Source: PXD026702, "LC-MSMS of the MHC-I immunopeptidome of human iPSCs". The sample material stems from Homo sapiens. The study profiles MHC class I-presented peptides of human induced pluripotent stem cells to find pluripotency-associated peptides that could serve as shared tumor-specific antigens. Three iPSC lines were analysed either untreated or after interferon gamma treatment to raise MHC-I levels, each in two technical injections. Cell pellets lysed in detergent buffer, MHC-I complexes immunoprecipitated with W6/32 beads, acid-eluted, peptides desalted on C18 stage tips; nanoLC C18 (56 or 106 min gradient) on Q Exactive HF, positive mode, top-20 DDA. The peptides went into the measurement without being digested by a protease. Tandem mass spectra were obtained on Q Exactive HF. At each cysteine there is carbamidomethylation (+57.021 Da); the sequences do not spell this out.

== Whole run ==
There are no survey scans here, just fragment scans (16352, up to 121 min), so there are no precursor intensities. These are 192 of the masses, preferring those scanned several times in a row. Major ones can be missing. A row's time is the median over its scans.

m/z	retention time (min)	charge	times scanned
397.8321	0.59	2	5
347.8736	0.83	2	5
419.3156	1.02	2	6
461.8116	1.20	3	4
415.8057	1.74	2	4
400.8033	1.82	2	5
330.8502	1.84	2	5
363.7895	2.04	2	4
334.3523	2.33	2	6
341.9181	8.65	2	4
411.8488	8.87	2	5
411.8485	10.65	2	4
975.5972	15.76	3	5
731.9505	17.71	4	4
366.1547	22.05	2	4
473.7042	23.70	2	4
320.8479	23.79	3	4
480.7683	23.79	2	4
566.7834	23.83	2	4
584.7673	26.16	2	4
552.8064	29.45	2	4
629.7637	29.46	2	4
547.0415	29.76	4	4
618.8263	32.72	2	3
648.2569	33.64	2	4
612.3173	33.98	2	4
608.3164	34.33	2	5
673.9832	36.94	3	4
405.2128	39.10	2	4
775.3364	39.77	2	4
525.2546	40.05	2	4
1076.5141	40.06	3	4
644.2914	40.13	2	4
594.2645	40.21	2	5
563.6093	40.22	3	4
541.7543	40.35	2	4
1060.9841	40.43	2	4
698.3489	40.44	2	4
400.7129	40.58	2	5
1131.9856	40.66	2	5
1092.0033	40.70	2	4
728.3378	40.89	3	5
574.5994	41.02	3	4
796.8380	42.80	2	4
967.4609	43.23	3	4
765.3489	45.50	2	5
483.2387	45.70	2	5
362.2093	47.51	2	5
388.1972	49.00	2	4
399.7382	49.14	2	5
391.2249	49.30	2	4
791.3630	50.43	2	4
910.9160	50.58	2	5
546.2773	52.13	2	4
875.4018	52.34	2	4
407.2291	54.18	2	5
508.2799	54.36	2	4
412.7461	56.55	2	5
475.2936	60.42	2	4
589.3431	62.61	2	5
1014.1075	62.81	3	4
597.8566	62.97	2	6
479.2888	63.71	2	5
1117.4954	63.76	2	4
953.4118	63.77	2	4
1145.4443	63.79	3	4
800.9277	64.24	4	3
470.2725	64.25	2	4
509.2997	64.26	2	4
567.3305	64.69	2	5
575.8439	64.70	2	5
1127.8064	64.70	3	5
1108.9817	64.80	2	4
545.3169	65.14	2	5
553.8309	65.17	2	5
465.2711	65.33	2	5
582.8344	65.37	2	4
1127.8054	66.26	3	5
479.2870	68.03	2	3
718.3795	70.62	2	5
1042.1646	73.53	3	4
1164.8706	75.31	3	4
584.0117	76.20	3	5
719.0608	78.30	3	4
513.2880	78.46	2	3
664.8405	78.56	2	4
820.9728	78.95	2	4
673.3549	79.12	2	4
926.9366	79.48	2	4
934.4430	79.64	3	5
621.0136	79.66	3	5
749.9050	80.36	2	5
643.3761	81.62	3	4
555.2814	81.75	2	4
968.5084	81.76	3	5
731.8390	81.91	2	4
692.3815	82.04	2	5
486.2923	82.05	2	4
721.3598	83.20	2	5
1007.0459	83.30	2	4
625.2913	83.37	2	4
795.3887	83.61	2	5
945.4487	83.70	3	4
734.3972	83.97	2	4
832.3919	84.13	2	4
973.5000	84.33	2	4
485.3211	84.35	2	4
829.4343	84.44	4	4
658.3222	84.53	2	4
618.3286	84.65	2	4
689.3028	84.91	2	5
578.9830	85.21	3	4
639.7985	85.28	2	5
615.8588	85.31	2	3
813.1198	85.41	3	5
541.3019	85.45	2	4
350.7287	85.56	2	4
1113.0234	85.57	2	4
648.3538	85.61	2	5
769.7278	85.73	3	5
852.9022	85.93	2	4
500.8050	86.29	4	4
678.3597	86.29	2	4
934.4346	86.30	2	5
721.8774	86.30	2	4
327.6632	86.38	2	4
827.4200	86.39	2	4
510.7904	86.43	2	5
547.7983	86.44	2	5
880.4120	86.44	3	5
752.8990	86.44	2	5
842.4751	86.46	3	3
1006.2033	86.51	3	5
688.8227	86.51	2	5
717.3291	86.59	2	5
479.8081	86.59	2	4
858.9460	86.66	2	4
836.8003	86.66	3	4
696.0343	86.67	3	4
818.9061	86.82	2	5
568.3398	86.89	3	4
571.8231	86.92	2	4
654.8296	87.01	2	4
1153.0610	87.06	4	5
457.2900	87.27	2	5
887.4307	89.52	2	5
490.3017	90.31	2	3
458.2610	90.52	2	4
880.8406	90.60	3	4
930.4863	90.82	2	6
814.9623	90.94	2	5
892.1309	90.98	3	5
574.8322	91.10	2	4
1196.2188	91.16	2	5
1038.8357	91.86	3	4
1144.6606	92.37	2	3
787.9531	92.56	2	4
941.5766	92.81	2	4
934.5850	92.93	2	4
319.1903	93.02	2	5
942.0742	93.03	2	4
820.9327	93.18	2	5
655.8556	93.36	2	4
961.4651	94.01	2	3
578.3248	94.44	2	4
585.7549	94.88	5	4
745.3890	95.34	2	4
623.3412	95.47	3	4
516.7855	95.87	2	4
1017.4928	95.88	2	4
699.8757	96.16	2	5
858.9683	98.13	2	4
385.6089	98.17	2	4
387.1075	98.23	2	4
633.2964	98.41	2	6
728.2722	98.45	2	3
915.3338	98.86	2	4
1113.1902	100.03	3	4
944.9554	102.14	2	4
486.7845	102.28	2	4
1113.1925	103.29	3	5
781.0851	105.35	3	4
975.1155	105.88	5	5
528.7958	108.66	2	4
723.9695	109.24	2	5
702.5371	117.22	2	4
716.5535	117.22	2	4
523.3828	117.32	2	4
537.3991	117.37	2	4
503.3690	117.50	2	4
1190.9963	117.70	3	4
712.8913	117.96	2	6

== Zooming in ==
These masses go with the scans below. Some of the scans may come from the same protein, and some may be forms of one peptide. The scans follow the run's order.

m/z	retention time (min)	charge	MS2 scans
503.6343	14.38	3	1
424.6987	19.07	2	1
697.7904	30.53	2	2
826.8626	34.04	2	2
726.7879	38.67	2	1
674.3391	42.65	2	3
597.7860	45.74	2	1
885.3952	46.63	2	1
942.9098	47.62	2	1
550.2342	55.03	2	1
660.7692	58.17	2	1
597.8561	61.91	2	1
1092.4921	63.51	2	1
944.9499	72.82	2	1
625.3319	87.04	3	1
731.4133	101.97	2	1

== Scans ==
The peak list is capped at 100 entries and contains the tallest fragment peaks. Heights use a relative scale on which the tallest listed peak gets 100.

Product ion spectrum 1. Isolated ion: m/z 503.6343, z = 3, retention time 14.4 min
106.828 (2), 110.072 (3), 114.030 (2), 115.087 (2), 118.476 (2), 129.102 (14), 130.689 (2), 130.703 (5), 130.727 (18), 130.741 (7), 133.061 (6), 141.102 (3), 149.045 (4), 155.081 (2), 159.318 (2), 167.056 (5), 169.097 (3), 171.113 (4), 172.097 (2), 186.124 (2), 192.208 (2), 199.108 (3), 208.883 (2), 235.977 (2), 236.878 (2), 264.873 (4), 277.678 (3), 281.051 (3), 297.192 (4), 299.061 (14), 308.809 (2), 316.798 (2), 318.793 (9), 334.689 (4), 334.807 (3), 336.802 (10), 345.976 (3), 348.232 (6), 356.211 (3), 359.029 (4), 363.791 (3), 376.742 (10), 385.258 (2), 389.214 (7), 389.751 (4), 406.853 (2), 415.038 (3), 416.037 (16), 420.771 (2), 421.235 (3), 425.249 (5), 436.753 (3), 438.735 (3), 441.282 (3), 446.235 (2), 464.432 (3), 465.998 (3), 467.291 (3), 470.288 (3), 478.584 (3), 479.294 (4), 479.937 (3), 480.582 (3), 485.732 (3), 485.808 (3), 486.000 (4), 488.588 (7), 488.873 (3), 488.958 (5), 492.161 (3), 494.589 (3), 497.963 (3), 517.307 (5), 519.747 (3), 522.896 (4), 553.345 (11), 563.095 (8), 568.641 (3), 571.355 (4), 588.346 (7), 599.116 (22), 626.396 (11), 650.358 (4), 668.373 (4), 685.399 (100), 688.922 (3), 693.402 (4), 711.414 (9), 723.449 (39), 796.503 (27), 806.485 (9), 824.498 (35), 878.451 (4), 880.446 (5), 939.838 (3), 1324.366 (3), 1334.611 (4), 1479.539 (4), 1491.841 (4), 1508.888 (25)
Sequence: TPGKKGAAIPAKGAKN
Estimated confidence: probable
Interpreted peaks: y1 at 133.061 | y4 at 389.214 | y5 at 517.307 | y6 at 588.346 | y7 at 685.399 | b2 at 199.108 | b8 at 711.414 | b8^2 at 356.211 | b9 at 824.498 | b15^2 at 688.922 | y7-17 at 668.373 | y7-17^2 at 334.689 | b8-18 at 693.402 | b9-18 at 806.485 | a2 at 171.113 | a9 at 796.503 | precursor-17^3 at 497.963 | precursor at 1508.888 | int(PAK) at 297.192 | int(KKGA) at 385.258 | int(PAKGA) at 425.249 | int(PAKGAK) at 553.345

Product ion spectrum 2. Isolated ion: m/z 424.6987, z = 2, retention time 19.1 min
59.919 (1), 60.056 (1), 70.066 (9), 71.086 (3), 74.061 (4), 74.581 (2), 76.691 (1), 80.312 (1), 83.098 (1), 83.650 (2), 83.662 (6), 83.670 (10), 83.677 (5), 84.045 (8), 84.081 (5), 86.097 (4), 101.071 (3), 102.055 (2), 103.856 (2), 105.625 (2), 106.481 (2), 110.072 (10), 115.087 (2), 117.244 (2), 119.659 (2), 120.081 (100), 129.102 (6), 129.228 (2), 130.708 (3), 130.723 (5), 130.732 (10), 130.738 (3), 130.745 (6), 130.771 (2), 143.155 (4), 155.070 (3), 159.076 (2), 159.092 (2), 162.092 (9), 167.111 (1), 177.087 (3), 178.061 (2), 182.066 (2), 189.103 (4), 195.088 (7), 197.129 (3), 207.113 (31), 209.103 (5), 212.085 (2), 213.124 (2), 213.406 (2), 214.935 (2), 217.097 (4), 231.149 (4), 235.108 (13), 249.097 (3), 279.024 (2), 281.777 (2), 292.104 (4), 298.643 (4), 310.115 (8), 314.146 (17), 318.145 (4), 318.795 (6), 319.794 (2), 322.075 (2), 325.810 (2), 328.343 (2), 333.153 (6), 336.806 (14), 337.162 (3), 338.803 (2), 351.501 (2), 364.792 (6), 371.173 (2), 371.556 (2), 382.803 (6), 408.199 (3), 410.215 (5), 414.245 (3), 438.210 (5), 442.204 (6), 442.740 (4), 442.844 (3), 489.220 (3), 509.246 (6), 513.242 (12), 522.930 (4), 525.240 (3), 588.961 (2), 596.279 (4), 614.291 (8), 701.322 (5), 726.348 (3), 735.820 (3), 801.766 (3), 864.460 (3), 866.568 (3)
Sequence: FSTAQHAS
Estimated confidence: confident
Interpreted peaks: y2 at 177.087 | y3 at 314.146 | y4 at 442.204 | y5 at 513.242 | y6 at 614.291 | y7 at 701.322 | b2 at 235.108 | y2-18 at 159.076 | y6-18 at 596.279 | y6-18^2 at 298.643 | b2-18 at 217.097 | b3-18 at 318.145 | a2 at 207.113 | int(HA) at 209.103 | int(AQH) at 337.162 | int(AQHA) at 408.199 | int(TAQH) at 438.210 | imm T at 74.061 | imm Q-17 at 84.045 | imm Q at 101.071 | imm H at 110.072 | imm F at 120.081

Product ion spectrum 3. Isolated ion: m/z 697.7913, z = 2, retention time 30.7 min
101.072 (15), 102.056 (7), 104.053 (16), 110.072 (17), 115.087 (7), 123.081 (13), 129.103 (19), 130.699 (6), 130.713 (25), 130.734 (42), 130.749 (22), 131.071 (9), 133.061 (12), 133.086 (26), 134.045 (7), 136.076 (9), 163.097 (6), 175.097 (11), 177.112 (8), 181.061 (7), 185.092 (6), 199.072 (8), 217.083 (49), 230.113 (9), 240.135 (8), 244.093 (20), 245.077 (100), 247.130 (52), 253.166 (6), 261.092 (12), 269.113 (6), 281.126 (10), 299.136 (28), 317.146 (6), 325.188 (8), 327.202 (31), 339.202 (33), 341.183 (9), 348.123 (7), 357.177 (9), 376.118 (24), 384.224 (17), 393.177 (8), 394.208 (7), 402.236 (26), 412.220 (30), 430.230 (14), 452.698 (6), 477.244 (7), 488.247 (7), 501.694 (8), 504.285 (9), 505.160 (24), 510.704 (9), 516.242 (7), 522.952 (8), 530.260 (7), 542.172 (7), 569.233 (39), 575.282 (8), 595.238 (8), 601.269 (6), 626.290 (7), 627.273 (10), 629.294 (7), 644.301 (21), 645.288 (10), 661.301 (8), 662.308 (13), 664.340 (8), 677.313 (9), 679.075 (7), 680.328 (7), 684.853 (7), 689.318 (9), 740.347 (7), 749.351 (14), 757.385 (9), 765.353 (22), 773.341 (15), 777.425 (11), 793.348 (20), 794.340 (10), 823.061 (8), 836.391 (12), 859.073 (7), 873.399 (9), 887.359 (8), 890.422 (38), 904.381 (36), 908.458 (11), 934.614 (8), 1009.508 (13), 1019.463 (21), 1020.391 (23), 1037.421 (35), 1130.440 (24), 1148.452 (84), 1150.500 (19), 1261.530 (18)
Sequence: DEMEKSGQDQLD
Estimated confidence: confident
Interpreted peaks: y1 at 134.045 | y2 at 247.130 | y8 at 890.422 | y9 at 1019.463 | y10 at 1150.500 | b2 at 245.077 | b3 at 376.118 | b4 at 505.160 | b9 at 1020.391 | b9^2 at 510.704 | b10 at 1148.452 | b11 at 1261.530 | y3-18 at 357.177 | y8-17 at 873.399 | b8-18 at 887.359 | b9-18^2 at 501.694 | b10-18 at 1130.440 | a2 at 217.083 | a3 at 348.123 | imm Q at 101.072 | imm E at 102.056 | imm M at 104.053

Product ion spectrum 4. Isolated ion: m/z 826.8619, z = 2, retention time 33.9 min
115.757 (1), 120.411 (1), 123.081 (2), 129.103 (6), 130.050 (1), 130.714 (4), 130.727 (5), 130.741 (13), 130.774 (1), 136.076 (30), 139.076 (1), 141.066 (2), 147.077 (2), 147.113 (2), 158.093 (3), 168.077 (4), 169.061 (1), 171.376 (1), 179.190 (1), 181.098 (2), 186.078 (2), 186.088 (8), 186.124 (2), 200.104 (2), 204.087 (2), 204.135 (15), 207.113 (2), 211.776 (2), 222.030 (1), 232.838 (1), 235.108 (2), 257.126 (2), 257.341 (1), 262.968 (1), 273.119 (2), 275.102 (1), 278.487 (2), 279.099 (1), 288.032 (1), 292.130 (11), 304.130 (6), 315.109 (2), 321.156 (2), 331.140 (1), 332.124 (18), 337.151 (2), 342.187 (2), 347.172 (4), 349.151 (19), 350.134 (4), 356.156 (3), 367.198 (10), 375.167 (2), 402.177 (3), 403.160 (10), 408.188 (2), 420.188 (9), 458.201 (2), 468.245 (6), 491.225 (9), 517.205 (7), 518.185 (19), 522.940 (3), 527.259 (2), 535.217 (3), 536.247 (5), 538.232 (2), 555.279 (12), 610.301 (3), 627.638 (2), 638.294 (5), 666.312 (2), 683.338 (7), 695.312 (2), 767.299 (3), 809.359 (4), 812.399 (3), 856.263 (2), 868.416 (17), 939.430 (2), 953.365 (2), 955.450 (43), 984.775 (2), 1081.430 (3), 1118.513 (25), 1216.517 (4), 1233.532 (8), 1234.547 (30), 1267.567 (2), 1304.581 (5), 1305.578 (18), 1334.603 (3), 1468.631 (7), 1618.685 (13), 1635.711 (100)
Sequence: QGYADYSGQQSTYGK
Estimated confidence: confident
Interpreted peaks: y1 at 147.113 | y2 at 204.135 | y3 at 367.198 | y4 at 468.245 | y5 at 555.279 | y6 at 683.338 | y8 at 868.416 | y9 at 955.450 | y10 at 1118.513 | y11 at 1233.532 | y12 at 1304.581 | b2 at 186.088 | b3 at 349.151 | b4 at 420.188 | b5 at 535.217 | y1-18 at 129.103 | y2-18 at 186.124 | y6-17 at 666.312 | y11-17 at 1216.517 | b2-18 at 168.077 | b2-17 at 169.061 | b3-18 at 331.140 | b3-17 at 332.124 | b4-18 at 402.177 | b4-17 at 403.160 | b5-18 at 517.205 | b5-17 at 518.185 | b7-18 at 767.299 | b9-17 at 953.365 | b10-17 at 1081.430 | a2 at 158.093 | a3 at 321.156 | int(YA-28) at 207.113 | int(YA) at 235.108 | int(QQ) at 257.126 | int(SGQ) at 273.119 | int(DY) at 279.099 | int(GYA) at 292.130 | int(YAD) at 350.134 | imm Y at 136.076

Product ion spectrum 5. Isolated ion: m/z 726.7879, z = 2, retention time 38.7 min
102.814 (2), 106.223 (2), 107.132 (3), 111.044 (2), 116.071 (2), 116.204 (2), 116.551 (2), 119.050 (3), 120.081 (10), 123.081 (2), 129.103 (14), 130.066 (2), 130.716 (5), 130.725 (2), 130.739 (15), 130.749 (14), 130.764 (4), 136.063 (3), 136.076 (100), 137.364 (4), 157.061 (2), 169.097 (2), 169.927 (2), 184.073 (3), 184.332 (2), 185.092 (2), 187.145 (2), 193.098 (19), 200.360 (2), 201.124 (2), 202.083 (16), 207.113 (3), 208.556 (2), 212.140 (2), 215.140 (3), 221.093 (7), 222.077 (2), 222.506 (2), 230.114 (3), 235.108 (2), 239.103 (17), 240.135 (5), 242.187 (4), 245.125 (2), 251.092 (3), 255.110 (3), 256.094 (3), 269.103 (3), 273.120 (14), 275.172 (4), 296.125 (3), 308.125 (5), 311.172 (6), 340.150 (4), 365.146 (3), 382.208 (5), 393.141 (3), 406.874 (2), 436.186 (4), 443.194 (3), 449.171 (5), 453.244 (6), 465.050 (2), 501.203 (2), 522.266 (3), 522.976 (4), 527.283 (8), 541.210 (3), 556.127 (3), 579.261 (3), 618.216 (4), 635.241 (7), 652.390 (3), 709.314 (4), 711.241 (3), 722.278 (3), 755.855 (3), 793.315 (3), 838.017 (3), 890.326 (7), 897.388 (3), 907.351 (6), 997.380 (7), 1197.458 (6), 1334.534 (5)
Sequence: NSAYGGDQNYSGYG
Estimated confidence: confident
Interpreted peaks: y2 at 239.103 | y3 at 296.125 | b2 at 202.083 | b3 at 273.120 | b4 at 436.186 | b8 at 793.315 | b9 at 907.351 | y2-18 at 221.093 | y4-18 at 365.146 | b2-18 at 184.073 | b3-18 at 255.110 | b3-17 at 256.094 | b9-17 at 890.326 | b12-17 at 1197.458 | a3 at 245.125 | int(YSG) at 308.125 | int(YGGD) at 393.141 | imm Y at 136.076

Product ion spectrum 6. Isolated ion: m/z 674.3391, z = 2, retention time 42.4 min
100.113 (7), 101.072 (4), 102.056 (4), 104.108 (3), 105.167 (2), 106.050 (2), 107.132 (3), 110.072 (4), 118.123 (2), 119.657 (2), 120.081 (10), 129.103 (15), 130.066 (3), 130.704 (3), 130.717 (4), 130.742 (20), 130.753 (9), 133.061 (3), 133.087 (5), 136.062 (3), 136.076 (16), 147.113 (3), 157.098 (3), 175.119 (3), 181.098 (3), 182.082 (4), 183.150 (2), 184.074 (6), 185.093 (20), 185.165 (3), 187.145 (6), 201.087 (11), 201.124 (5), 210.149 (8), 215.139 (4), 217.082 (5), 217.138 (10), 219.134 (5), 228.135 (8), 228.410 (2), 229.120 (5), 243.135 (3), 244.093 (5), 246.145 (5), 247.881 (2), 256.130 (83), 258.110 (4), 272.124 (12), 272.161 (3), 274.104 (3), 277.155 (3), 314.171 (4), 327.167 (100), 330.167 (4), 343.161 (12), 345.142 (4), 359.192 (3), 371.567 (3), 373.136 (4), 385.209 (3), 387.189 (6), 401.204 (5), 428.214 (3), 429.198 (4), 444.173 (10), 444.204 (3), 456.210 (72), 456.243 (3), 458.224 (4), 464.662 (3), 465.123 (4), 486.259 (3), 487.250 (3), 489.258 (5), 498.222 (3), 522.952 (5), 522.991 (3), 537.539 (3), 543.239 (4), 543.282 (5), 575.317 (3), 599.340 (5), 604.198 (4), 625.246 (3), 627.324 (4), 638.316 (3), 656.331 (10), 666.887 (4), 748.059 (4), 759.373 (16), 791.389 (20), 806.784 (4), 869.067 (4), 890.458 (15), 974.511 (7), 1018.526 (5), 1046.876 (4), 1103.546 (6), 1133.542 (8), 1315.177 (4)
Sequence: LTDGAVTDVEATR
Estimated confidence: probable
Interpreted peaks: y1 at 175.119 | y5 at 575.317 | y7 at 791.389 | y8 at 890.458 | y10 at 1018.526 | y11 at 1133.542 | b2 at 215.139 | b3 at 330.167 | b4 at 387.189 | b5 at 458.224 | a2 at 187.145 | a4 at 359.192 | imm E at 102.056

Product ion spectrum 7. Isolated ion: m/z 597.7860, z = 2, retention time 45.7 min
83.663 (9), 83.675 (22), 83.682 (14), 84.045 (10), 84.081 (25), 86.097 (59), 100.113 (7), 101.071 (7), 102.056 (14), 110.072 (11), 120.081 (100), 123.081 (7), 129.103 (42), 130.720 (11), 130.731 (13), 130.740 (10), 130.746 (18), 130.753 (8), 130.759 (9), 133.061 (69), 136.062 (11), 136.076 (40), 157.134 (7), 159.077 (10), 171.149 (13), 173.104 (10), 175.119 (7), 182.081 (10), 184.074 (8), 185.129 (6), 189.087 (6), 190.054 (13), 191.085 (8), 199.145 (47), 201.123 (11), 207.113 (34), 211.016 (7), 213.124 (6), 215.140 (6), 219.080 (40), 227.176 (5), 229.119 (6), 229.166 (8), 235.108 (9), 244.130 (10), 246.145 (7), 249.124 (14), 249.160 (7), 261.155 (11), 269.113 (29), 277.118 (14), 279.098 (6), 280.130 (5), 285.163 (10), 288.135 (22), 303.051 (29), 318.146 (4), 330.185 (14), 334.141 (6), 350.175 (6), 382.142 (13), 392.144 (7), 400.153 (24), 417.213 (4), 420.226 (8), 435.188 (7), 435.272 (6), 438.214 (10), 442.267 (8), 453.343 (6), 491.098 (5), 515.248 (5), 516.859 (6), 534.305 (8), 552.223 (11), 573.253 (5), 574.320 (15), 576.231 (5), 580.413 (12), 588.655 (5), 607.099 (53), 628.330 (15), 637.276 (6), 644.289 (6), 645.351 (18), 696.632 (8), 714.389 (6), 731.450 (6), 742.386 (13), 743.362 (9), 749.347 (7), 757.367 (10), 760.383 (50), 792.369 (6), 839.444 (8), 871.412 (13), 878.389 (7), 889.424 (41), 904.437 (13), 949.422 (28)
Sequence: ASFEDAKEALN
Estimated confidence: confident
Interpreted peaks: y1 at 133.061 | y2 at 246.145 | y5 at 574.320 | y6 at 645.351 | y7 at 760.383 | y8 at 889.424 | b2 at 159.077 | b4 at 435.188 | b7 at 749.347 | b8 at 878.389 | b9 at 949.422 | y2-17 at 229.119 | y6-17 at 628.330 | y7-17 at 743.362 | y8-18 at 871.412 | b3-18 at 288.135 | int(FED) at 392.144 | int(KEAL) at 442.267 | imm E-18 at 84.045 | imm K-17 at 84.081 | imm L/I at 86.097 | imm E at 102.056 | imm F at 120.081

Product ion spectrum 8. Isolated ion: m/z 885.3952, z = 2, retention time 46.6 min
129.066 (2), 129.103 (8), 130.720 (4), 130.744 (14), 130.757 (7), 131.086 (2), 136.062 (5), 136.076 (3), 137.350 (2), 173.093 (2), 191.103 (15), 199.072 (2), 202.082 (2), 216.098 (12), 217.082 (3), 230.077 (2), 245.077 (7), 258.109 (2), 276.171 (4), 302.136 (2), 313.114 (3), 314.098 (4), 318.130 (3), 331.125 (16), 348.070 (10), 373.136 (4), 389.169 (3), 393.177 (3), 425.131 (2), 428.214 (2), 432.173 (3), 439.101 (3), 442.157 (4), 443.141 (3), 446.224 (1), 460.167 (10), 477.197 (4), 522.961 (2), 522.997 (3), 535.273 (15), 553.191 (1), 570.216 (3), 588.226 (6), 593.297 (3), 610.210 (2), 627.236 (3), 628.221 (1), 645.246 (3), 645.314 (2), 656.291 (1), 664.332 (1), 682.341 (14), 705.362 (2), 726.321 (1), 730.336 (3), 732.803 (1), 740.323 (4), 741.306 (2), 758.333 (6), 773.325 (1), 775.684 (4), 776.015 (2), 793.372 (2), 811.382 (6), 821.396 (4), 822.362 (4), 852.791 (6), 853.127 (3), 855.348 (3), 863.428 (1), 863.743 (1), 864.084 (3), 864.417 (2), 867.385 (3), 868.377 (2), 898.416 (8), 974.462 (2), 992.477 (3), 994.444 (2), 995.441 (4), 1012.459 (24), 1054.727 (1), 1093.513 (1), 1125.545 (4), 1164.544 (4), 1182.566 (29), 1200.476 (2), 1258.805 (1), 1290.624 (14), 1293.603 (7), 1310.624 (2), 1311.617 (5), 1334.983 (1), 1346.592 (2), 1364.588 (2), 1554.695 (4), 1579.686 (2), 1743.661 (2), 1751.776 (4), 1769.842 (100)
Sequence: TNDEQGLNSEFKSETA
Estimated confidence: confident
Interpreted peaks: y2 at 191.103 | y5 at 535.273 | y6 at 682.341 | y7 at 811.382 | y8 at 898.416 | y9 at 1012.459 | y10 at 1125.545 | y11 at 1182.566 | y12 at 1310.624 | y14 at 1554.695 | b2 at 216.098 | b3 at 331.125 | b4 at 460.167 | b5 at 588.226 | b6 at 645.246 | b7 at 758.333 | b14 at 1579.686 | y2-18 at 173.093 | y3-18 at 302.136 | y4-18 at 389.169 | y6-18 at 664.332 | y7-18 at 793.372 | y9-18 at 994.444 | y9-17 at 995.441 | y11-18 at 1164.544 | y12-17 at 1293.603 | b2-17 at 199.072 | b3-18 at 313.114 | b3-17 at 314.098 | b4-18 at 442.157 | b4-17 at 443.141 | b5-18 at 570.216 | b6-18 at 627.236 | b6-17 at 628.221 | b7-18 at 740.323 | b7-17 at 741.306 | b8-17 at 855.348 | b12-17 at 1346.592 | a4 at 432.173 | a7 at 730.336 | int(NS) at 202.082 | int(SE) at 217.082 | int(ND) at 230.077 | int(DE) at 245.077 | int(EQ) at 258.109 | int(FK) at 276.171 | int(SET) at 318.130 | int(DEQ) at 373.136 | int(EQGL) at 428.214 | int(KSET) at 446.224

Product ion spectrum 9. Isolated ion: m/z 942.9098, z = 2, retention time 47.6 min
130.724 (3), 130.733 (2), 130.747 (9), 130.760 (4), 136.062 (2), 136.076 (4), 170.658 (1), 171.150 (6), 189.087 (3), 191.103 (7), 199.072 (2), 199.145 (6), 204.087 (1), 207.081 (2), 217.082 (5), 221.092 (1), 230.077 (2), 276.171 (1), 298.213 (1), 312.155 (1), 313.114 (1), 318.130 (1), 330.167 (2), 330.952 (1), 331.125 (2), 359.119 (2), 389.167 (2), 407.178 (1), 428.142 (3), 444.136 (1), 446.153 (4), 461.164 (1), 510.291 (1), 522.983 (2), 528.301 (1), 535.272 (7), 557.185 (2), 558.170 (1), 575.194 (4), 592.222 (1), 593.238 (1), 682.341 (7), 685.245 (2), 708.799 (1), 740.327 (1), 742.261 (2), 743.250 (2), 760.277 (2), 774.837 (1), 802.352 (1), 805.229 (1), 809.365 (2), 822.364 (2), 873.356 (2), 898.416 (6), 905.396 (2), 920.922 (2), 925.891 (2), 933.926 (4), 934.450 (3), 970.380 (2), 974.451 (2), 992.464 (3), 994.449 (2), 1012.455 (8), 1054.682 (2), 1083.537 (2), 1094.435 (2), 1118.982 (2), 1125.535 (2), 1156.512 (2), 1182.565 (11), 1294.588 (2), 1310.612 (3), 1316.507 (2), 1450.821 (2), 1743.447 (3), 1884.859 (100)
Against scan 8, this peptide measures about 115.03 Da heavier. Shared peaks include that scan's y2, y5, y6, y8, y9, y10, y11 and y12. Moved by the same mass: scan 8's b2 to 331.125 (b3 here), b3 to 446.153 (b4 here), b4 to 575.194 (b5 here), b6 to 760.277 (b7 here), b7 to 873.356 (b8 here).
Sequence: DTNDEQGLNSEFKSETA
Estimated confidence: confident
Interpreted peaks: y2 at 191.103 | y4 at 407.178 | y5 at 535.272 | y6 at 682.341 | y8 at 898.416 | y9 at 1012.455 | y10 at 1125.535 | y11 at 1182.565 | y12 at 1310.612 | b2 at 217.082 | b3 at 331.125 | b4 at 446.153 | b5 at 575.194 | b7 at 760.277 | b8 at 873.356 | y4-18 at 389.167 | y9-18 at 994.449 | b2-18 at 199.072 | b3-18 at 313.114 | b4-18 at 428.142 | b5-18 at 557.185 | b5-17 at 558.170 | b6-18 at 685.245 | b7-18 at 742.261 | b7-17 at 743.250 | b9-17 at 970.380 | a2 at 189.087 | int(SET) at 318.130 | int(NDE) at 359.119

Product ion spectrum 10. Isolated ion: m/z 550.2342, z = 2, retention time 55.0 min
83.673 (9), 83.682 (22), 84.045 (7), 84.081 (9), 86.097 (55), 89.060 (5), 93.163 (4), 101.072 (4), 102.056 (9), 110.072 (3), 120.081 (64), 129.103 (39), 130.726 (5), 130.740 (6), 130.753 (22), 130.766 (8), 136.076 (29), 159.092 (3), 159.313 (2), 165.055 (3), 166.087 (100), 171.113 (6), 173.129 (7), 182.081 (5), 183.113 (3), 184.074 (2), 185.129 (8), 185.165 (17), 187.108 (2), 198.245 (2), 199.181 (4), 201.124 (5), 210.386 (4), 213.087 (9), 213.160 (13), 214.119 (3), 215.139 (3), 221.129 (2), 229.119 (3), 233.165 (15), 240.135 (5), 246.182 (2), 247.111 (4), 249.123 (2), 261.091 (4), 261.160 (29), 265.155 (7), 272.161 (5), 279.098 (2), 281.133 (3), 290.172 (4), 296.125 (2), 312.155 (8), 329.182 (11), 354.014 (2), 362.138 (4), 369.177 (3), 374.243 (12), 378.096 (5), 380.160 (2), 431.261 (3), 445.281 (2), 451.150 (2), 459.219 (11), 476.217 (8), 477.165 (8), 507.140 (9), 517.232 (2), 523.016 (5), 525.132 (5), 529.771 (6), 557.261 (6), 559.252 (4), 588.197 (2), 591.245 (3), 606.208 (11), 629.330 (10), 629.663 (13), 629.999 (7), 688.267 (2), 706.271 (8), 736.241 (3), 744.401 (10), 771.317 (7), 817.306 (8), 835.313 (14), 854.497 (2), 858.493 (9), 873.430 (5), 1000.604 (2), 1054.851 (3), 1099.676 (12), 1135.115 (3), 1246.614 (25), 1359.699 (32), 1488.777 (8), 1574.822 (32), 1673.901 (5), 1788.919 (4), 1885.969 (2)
Sequence: TQVM(ox)DDEVF
Estimated confidence: confident
Interpreted peaks: y1 at 166.087 | y2 at 265.155 | b3 at 329.182 | b4 at 476.217 | b5 at 591.245 | b6 at 706.271 | b7 at 835.313 | b2-17 at 213.087 | b3-17 at 312.155 | b6-18 at 688.267 | b7-64 at 771.317 | b7-18 at 817.306 | int(VM(ox)D) at 362.138 | int(M(ox)DD) at 378.096 | int(VM(ox)DD) at 477.165 | int(M(ox)DDE) at 507.140 | imm E-18 at 84.045 | imm Q at 101.072 | imm E at 102.056 | imm F at 120.081

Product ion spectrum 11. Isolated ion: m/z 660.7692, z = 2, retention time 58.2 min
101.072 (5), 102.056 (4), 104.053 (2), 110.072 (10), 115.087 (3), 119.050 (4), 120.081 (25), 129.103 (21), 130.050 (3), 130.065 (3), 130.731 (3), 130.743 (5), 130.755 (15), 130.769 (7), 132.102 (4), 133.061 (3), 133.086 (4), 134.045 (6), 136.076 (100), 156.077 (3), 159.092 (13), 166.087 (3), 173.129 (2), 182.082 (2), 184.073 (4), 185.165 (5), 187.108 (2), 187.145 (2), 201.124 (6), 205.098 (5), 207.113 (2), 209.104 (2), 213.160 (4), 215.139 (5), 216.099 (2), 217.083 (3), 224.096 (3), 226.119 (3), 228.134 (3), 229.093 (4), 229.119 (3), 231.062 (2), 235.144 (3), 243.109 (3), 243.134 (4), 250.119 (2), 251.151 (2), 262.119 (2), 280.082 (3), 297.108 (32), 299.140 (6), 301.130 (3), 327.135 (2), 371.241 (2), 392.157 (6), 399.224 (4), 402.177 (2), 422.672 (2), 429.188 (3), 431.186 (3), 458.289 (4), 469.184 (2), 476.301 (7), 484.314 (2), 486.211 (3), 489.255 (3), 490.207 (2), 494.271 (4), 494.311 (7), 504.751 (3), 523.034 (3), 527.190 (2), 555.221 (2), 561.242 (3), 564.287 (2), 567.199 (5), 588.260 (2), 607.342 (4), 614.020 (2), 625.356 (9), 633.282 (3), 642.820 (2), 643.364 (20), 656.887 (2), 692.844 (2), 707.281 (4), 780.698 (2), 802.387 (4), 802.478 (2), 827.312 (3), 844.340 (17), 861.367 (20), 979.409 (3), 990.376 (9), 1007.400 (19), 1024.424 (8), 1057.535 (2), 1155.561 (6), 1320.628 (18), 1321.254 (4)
Sequence: WNQGFNNYYD
Estimated confidence: confident
Interpreted peaks: y1 at 134.045 | y2 at 297.108 | b2 at 301.130 | b3 at 429.188 | b4 at 486.211 | b5 at 633.282 | b7 at 861.367 | b8 at 1024.424 | b4-17 at 469.184 | b7-17 at 844.340 | b8-17 at 1007.400 | int(GF) at 205.098 | int(NN) at 229.093 | int(NQ) at 243.109 | int(FN) at 262.119 | int(YY-28) at 299.140 | int(YY) at 327.135 | int(NNY) at 392.157 | int(NNYY) at 555.221 | imm Q at 101.072 | imm F at 120.081 | imm Y at 136.076 | imm W at 159.092

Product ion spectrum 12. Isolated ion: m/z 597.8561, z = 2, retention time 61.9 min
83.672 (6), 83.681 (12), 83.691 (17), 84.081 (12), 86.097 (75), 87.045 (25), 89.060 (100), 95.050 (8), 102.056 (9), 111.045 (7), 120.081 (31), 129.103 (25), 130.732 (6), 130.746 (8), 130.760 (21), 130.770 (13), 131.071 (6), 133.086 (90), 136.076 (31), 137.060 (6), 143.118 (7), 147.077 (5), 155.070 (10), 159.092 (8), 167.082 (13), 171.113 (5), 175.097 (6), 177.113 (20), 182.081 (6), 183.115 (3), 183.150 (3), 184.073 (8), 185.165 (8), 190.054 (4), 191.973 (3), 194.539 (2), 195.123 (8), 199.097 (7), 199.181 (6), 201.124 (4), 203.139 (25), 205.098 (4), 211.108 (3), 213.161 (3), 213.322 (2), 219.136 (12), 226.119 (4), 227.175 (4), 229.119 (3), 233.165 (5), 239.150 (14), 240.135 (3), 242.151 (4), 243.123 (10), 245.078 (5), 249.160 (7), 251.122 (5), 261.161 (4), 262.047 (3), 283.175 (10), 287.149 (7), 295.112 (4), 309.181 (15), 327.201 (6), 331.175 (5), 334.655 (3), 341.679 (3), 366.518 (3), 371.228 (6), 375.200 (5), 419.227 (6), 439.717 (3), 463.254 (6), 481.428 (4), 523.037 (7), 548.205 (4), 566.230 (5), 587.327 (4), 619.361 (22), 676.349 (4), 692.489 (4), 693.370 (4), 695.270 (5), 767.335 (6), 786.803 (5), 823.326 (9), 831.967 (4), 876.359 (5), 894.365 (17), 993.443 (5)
Sequence: no peptide assigned

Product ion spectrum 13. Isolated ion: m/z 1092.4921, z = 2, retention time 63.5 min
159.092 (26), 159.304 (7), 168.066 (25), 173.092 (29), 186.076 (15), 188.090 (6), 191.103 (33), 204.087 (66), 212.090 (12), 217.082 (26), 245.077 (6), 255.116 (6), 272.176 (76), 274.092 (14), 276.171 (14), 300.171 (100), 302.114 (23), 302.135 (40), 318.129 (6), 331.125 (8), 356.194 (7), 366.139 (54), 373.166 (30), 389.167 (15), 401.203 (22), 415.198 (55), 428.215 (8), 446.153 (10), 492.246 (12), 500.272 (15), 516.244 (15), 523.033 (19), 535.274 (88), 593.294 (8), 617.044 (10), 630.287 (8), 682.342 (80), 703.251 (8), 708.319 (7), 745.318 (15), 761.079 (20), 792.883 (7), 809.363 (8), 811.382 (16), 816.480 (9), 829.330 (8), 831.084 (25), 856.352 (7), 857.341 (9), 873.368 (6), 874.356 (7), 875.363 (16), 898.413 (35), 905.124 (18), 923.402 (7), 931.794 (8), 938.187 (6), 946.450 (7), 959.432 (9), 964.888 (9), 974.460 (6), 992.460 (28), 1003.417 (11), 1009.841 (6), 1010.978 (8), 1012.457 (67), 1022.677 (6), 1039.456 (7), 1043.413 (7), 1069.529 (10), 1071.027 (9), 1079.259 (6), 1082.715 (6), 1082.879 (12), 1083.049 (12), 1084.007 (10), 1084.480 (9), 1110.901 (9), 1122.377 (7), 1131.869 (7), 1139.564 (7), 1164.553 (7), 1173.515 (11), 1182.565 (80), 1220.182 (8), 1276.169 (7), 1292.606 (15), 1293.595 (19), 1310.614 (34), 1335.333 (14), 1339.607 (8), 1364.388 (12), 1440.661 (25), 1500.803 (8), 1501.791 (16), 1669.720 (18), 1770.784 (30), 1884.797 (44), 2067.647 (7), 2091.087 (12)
Relative to scan 9, the neutral mass is about 299.16 Da heavier. Shared peaks include that scan's y2, y5, y6, y8, y9, y11 and y12. Moved by the same mass: scan 9's b2 to 516.244 (b4 here), b3 to 630.287 (b5 here), b4 to 745.318 (b6 here), b5 to 874.356 (b7 here).
Sequence: LWDTNDEQGLNSEFKSETA
Estimated confidence: confident
Interpreted peaks: y2 at 191.103 | y5 at 535.274 | y6 at 682.342 | y7 at 811.382 | y8 at 898.413 | y9 at 1012.457 | y11 at 1182.565 | y12 at 1310.614 | y17 at 1884.797 | b2 at 300.171 | b3 at 415.198 | b4 at 516.244 | b5 at 630.287 | b6 at 745.318 | b7 at 874.356 | y2-18 at 173.092 | y3-18 at 302.135 | y4-18 at 389.167 | y11-18 at 1164.553 | y12-18 at 1292.606 | y12-17 at 1293.595 | b7-18 at 856.352 | b7-17 at 857.341 | b18-17^2 at 1039.456 | a2 at 272.176 | int(DT) at 217.082 | int(DE) at 245.077 | int(FK) at 276.171 | int(WD) at 302.114 | int(SET) at 318.129 | int(DTN) at 331.125 | int(EQGL) at 428.215 | int(DTND) at 446.153 | int(SEFK) at 492.246 | imm W at 159.092

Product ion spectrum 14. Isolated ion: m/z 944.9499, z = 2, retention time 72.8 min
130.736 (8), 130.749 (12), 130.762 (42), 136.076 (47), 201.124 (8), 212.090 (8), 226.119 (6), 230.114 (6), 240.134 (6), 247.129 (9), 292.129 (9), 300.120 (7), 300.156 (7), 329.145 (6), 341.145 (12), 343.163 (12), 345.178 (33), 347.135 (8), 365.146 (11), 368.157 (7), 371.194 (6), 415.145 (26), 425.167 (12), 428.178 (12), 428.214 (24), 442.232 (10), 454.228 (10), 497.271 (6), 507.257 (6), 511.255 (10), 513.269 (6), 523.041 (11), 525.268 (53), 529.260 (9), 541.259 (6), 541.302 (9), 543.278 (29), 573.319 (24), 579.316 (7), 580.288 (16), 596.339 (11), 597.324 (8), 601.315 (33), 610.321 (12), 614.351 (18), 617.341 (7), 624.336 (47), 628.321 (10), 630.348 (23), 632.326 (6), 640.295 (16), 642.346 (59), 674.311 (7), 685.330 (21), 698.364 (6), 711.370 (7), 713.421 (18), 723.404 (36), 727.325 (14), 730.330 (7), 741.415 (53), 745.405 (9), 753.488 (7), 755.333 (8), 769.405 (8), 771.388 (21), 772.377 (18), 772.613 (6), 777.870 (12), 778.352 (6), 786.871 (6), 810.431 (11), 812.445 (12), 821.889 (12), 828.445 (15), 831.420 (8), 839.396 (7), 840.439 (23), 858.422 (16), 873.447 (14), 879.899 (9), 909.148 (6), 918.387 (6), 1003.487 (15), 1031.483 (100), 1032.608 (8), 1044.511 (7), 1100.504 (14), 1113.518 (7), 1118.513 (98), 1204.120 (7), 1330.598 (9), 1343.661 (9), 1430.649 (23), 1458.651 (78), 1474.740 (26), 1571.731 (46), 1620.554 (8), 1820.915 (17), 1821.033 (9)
Sequence: SPDDPSRYISPDQLADL
Estimated confidence: confident
Interpreted peaks: y2 at 247.129 | y7 at 771.388 | y8 at 858.422 | y13 at 1474.740 | b3 at 300.120 | b4 at 415.145 | b7 at 755.333 | b8 at 918.387 | b9 at 1031.483 | b10 at 1118.513 | b12 at 1330.598 | b13 at 1458.651 | b14 at 1571.731 | b15^2 at 821.889 | y3-18 at 300.156 | y5-18 at 541.302 | b10-18 at 1100.504 | a9 at 1003.487 | a13 at 1430.649 | int(PDQ) at 341.145 | int(PDDP) at 425.167 | int(SPDQ) at 428.178 | int(DQLA) at 428.214 | int(PDQL) at 454.228 | int(PDQLA) at 525.268 | int(PSRYI) at 617.341 | int(PDQLAD) at 640.295 | imm Y at 136.076

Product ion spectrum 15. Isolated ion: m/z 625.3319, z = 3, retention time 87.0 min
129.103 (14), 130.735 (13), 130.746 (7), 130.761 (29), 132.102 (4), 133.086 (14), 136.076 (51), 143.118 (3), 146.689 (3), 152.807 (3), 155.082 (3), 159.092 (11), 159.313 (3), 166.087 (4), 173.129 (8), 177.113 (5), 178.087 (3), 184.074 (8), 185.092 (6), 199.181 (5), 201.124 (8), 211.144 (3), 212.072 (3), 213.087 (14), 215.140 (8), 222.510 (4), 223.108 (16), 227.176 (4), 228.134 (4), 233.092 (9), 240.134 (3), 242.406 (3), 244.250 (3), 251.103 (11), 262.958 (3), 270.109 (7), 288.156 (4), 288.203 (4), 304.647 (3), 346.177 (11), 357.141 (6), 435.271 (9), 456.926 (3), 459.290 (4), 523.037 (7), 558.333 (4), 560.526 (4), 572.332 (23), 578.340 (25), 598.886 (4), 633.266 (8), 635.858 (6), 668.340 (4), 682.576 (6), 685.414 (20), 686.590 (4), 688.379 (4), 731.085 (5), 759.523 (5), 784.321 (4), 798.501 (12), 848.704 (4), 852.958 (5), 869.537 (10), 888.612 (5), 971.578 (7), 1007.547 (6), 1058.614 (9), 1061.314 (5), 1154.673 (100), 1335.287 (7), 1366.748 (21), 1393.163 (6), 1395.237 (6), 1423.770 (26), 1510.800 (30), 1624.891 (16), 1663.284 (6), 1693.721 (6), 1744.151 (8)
Sequence: YSLSGPDPSTAILHFRL
Estimated confidence: confident
Interpreted peaks: y1 at 132.102 | y2 at 288.203 | y3 at 435.271 | y4 at 572.332 | y5 at 685.414 | y6 at 798.501 | y7 at 869.537 | y10 at 1154.673 | y12 at 1366.748 | y13 at 1423.770 | y14 at 1510.800 | b2 at 251.103 | b2-18 at 233.092 | b3-18 at 346.177 | a2 at 223.108 | int(GP) at 155.082 | int(SL-28) at 173.129 | int(PS) at 185.092 | int(IL-28) at 199.181 | int(SL) at 201.124 | int(PD) at 213.087 | int(IL) at 227.176 | int(GPD) at 270.109 | int(SLS) at 288.156 | int(SGPD) at 357.141 | imm Y at 136.076

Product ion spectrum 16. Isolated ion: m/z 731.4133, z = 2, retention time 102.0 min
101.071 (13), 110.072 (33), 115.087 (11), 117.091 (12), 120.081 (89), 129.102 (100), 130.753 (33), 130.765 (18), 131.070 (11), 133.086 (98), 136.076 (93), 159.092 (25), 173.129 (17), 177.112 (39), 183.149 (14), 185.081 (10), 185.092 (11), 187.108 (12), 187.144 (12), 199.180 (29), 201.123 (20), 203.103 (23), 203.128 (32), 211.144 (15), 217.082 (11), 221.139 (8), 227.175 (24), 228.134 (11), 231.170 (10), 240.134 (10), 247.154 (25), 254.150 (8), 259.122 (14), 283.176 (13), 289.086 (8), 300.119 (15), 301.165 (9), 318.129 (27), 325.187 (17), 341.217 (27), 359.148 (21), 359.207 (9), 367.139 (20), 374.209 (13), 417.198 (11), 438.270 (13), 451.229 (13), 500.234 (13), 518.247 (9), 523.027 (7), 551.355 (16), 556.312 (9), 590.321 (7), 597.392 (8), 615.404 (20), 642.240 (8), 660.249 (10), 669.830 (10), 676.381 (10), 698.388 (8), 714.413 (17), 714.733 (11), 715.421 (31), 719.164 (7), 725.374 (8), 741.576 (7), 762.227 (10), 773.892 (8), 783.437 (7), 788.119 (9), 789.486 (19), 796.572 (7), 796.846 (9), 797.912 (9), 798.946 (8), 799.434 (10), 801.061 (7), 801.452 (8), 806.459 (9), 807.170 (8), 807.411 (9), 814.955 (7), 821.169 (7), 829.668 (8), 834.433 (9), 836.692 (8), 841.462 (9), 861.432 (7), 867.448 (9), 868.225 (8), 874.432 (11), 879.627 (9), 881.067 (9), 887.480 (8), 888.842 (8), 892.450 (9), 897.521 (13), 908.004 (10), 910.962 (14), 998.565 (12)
Sequence: ILNPIYSITTDVL
Estimated confidence: confident
Interpreted peaks: y2 at 231.170 | b2 at 227.175 | b3 at 341.217 | b4 at 438.270 | b5 at 551.355 | b6 at 714.413 | b7 at 801.452 | b7-18 at 783.437 | b9-17 at 998.565 | a2 at 199.180 | imm Y at 136.076

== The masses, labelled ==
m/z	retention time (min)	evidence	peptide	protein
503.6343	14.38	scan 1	TPGKKGAAIPAKGAKN	NCL
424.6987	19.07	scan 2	FSTAQHAS	HNRNPL
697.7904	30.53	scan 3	DEMEKSGQDQLD	CEP131
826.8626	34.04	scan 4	QGYADYSGQQSTYGK	HNRNPDL
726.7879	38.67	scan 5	NSAYGGDQNYSGYG	HNRNPDL
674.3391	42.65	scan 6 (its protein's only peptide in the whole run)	LTDGAVTDVEATR	CPNE1 (rests on one peptide)
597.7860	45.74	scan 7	ASFEDAKEALN	NCL
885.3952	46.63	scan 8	TNDEQGLNSEFKSETA	YLPM1
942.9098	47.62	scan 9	DTNDEQGLNSEFKSETA	YLPM1
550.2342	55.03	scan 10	TQVM(ox)DDEVF	MGST1
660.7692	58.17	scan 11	WNQGFNNYYD	HNRNPDL
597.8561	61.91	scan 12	unassigned	-
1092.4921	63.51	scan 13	LWDTNDEQGLNSEFKSETA	YLPM1
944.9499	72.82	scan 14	SPDDPSRYISPDQLADL	ENO1
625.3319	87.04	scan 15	YSLSGPDPSTAILHFRL	MGST1
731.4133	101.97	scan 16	ILNPIYSITTDVL	HNRNPL

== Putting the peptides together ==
- Scans 1 and 7: 2 peptides of Nucleolin (NCL, P19338). These scans cover residues 121-136 and 531-541 of its 710 residues.
- Scans 2 and 16: 2 peptides of Heterogeneous nuclear ribonucleoprotein L (HNRNPL, P14866). These scans cover residues 199-211 and 582-589 of its 589 residues.
- Scans 4, 5 and 11: 3 peptides of Heterogeneous nuclear ribonucleoprotein D-like (HNRNPDL, O14979). These scans cover residues 346-355, 362-375 and 391-405 of its 420 residues.
- Scans 8, 9 and 13: 3 peptides of YLP motif-containing protein 1 (YLPM1, P49750). These scans cover residues 1582-1600 of its 2146 residues.
- Scans 10 and 15: 2 peptides of Microsomal glutathione S-transferase 1 (MGST1, P10620). These scans cover residues 5-13 and 93-109 of its 155 residues.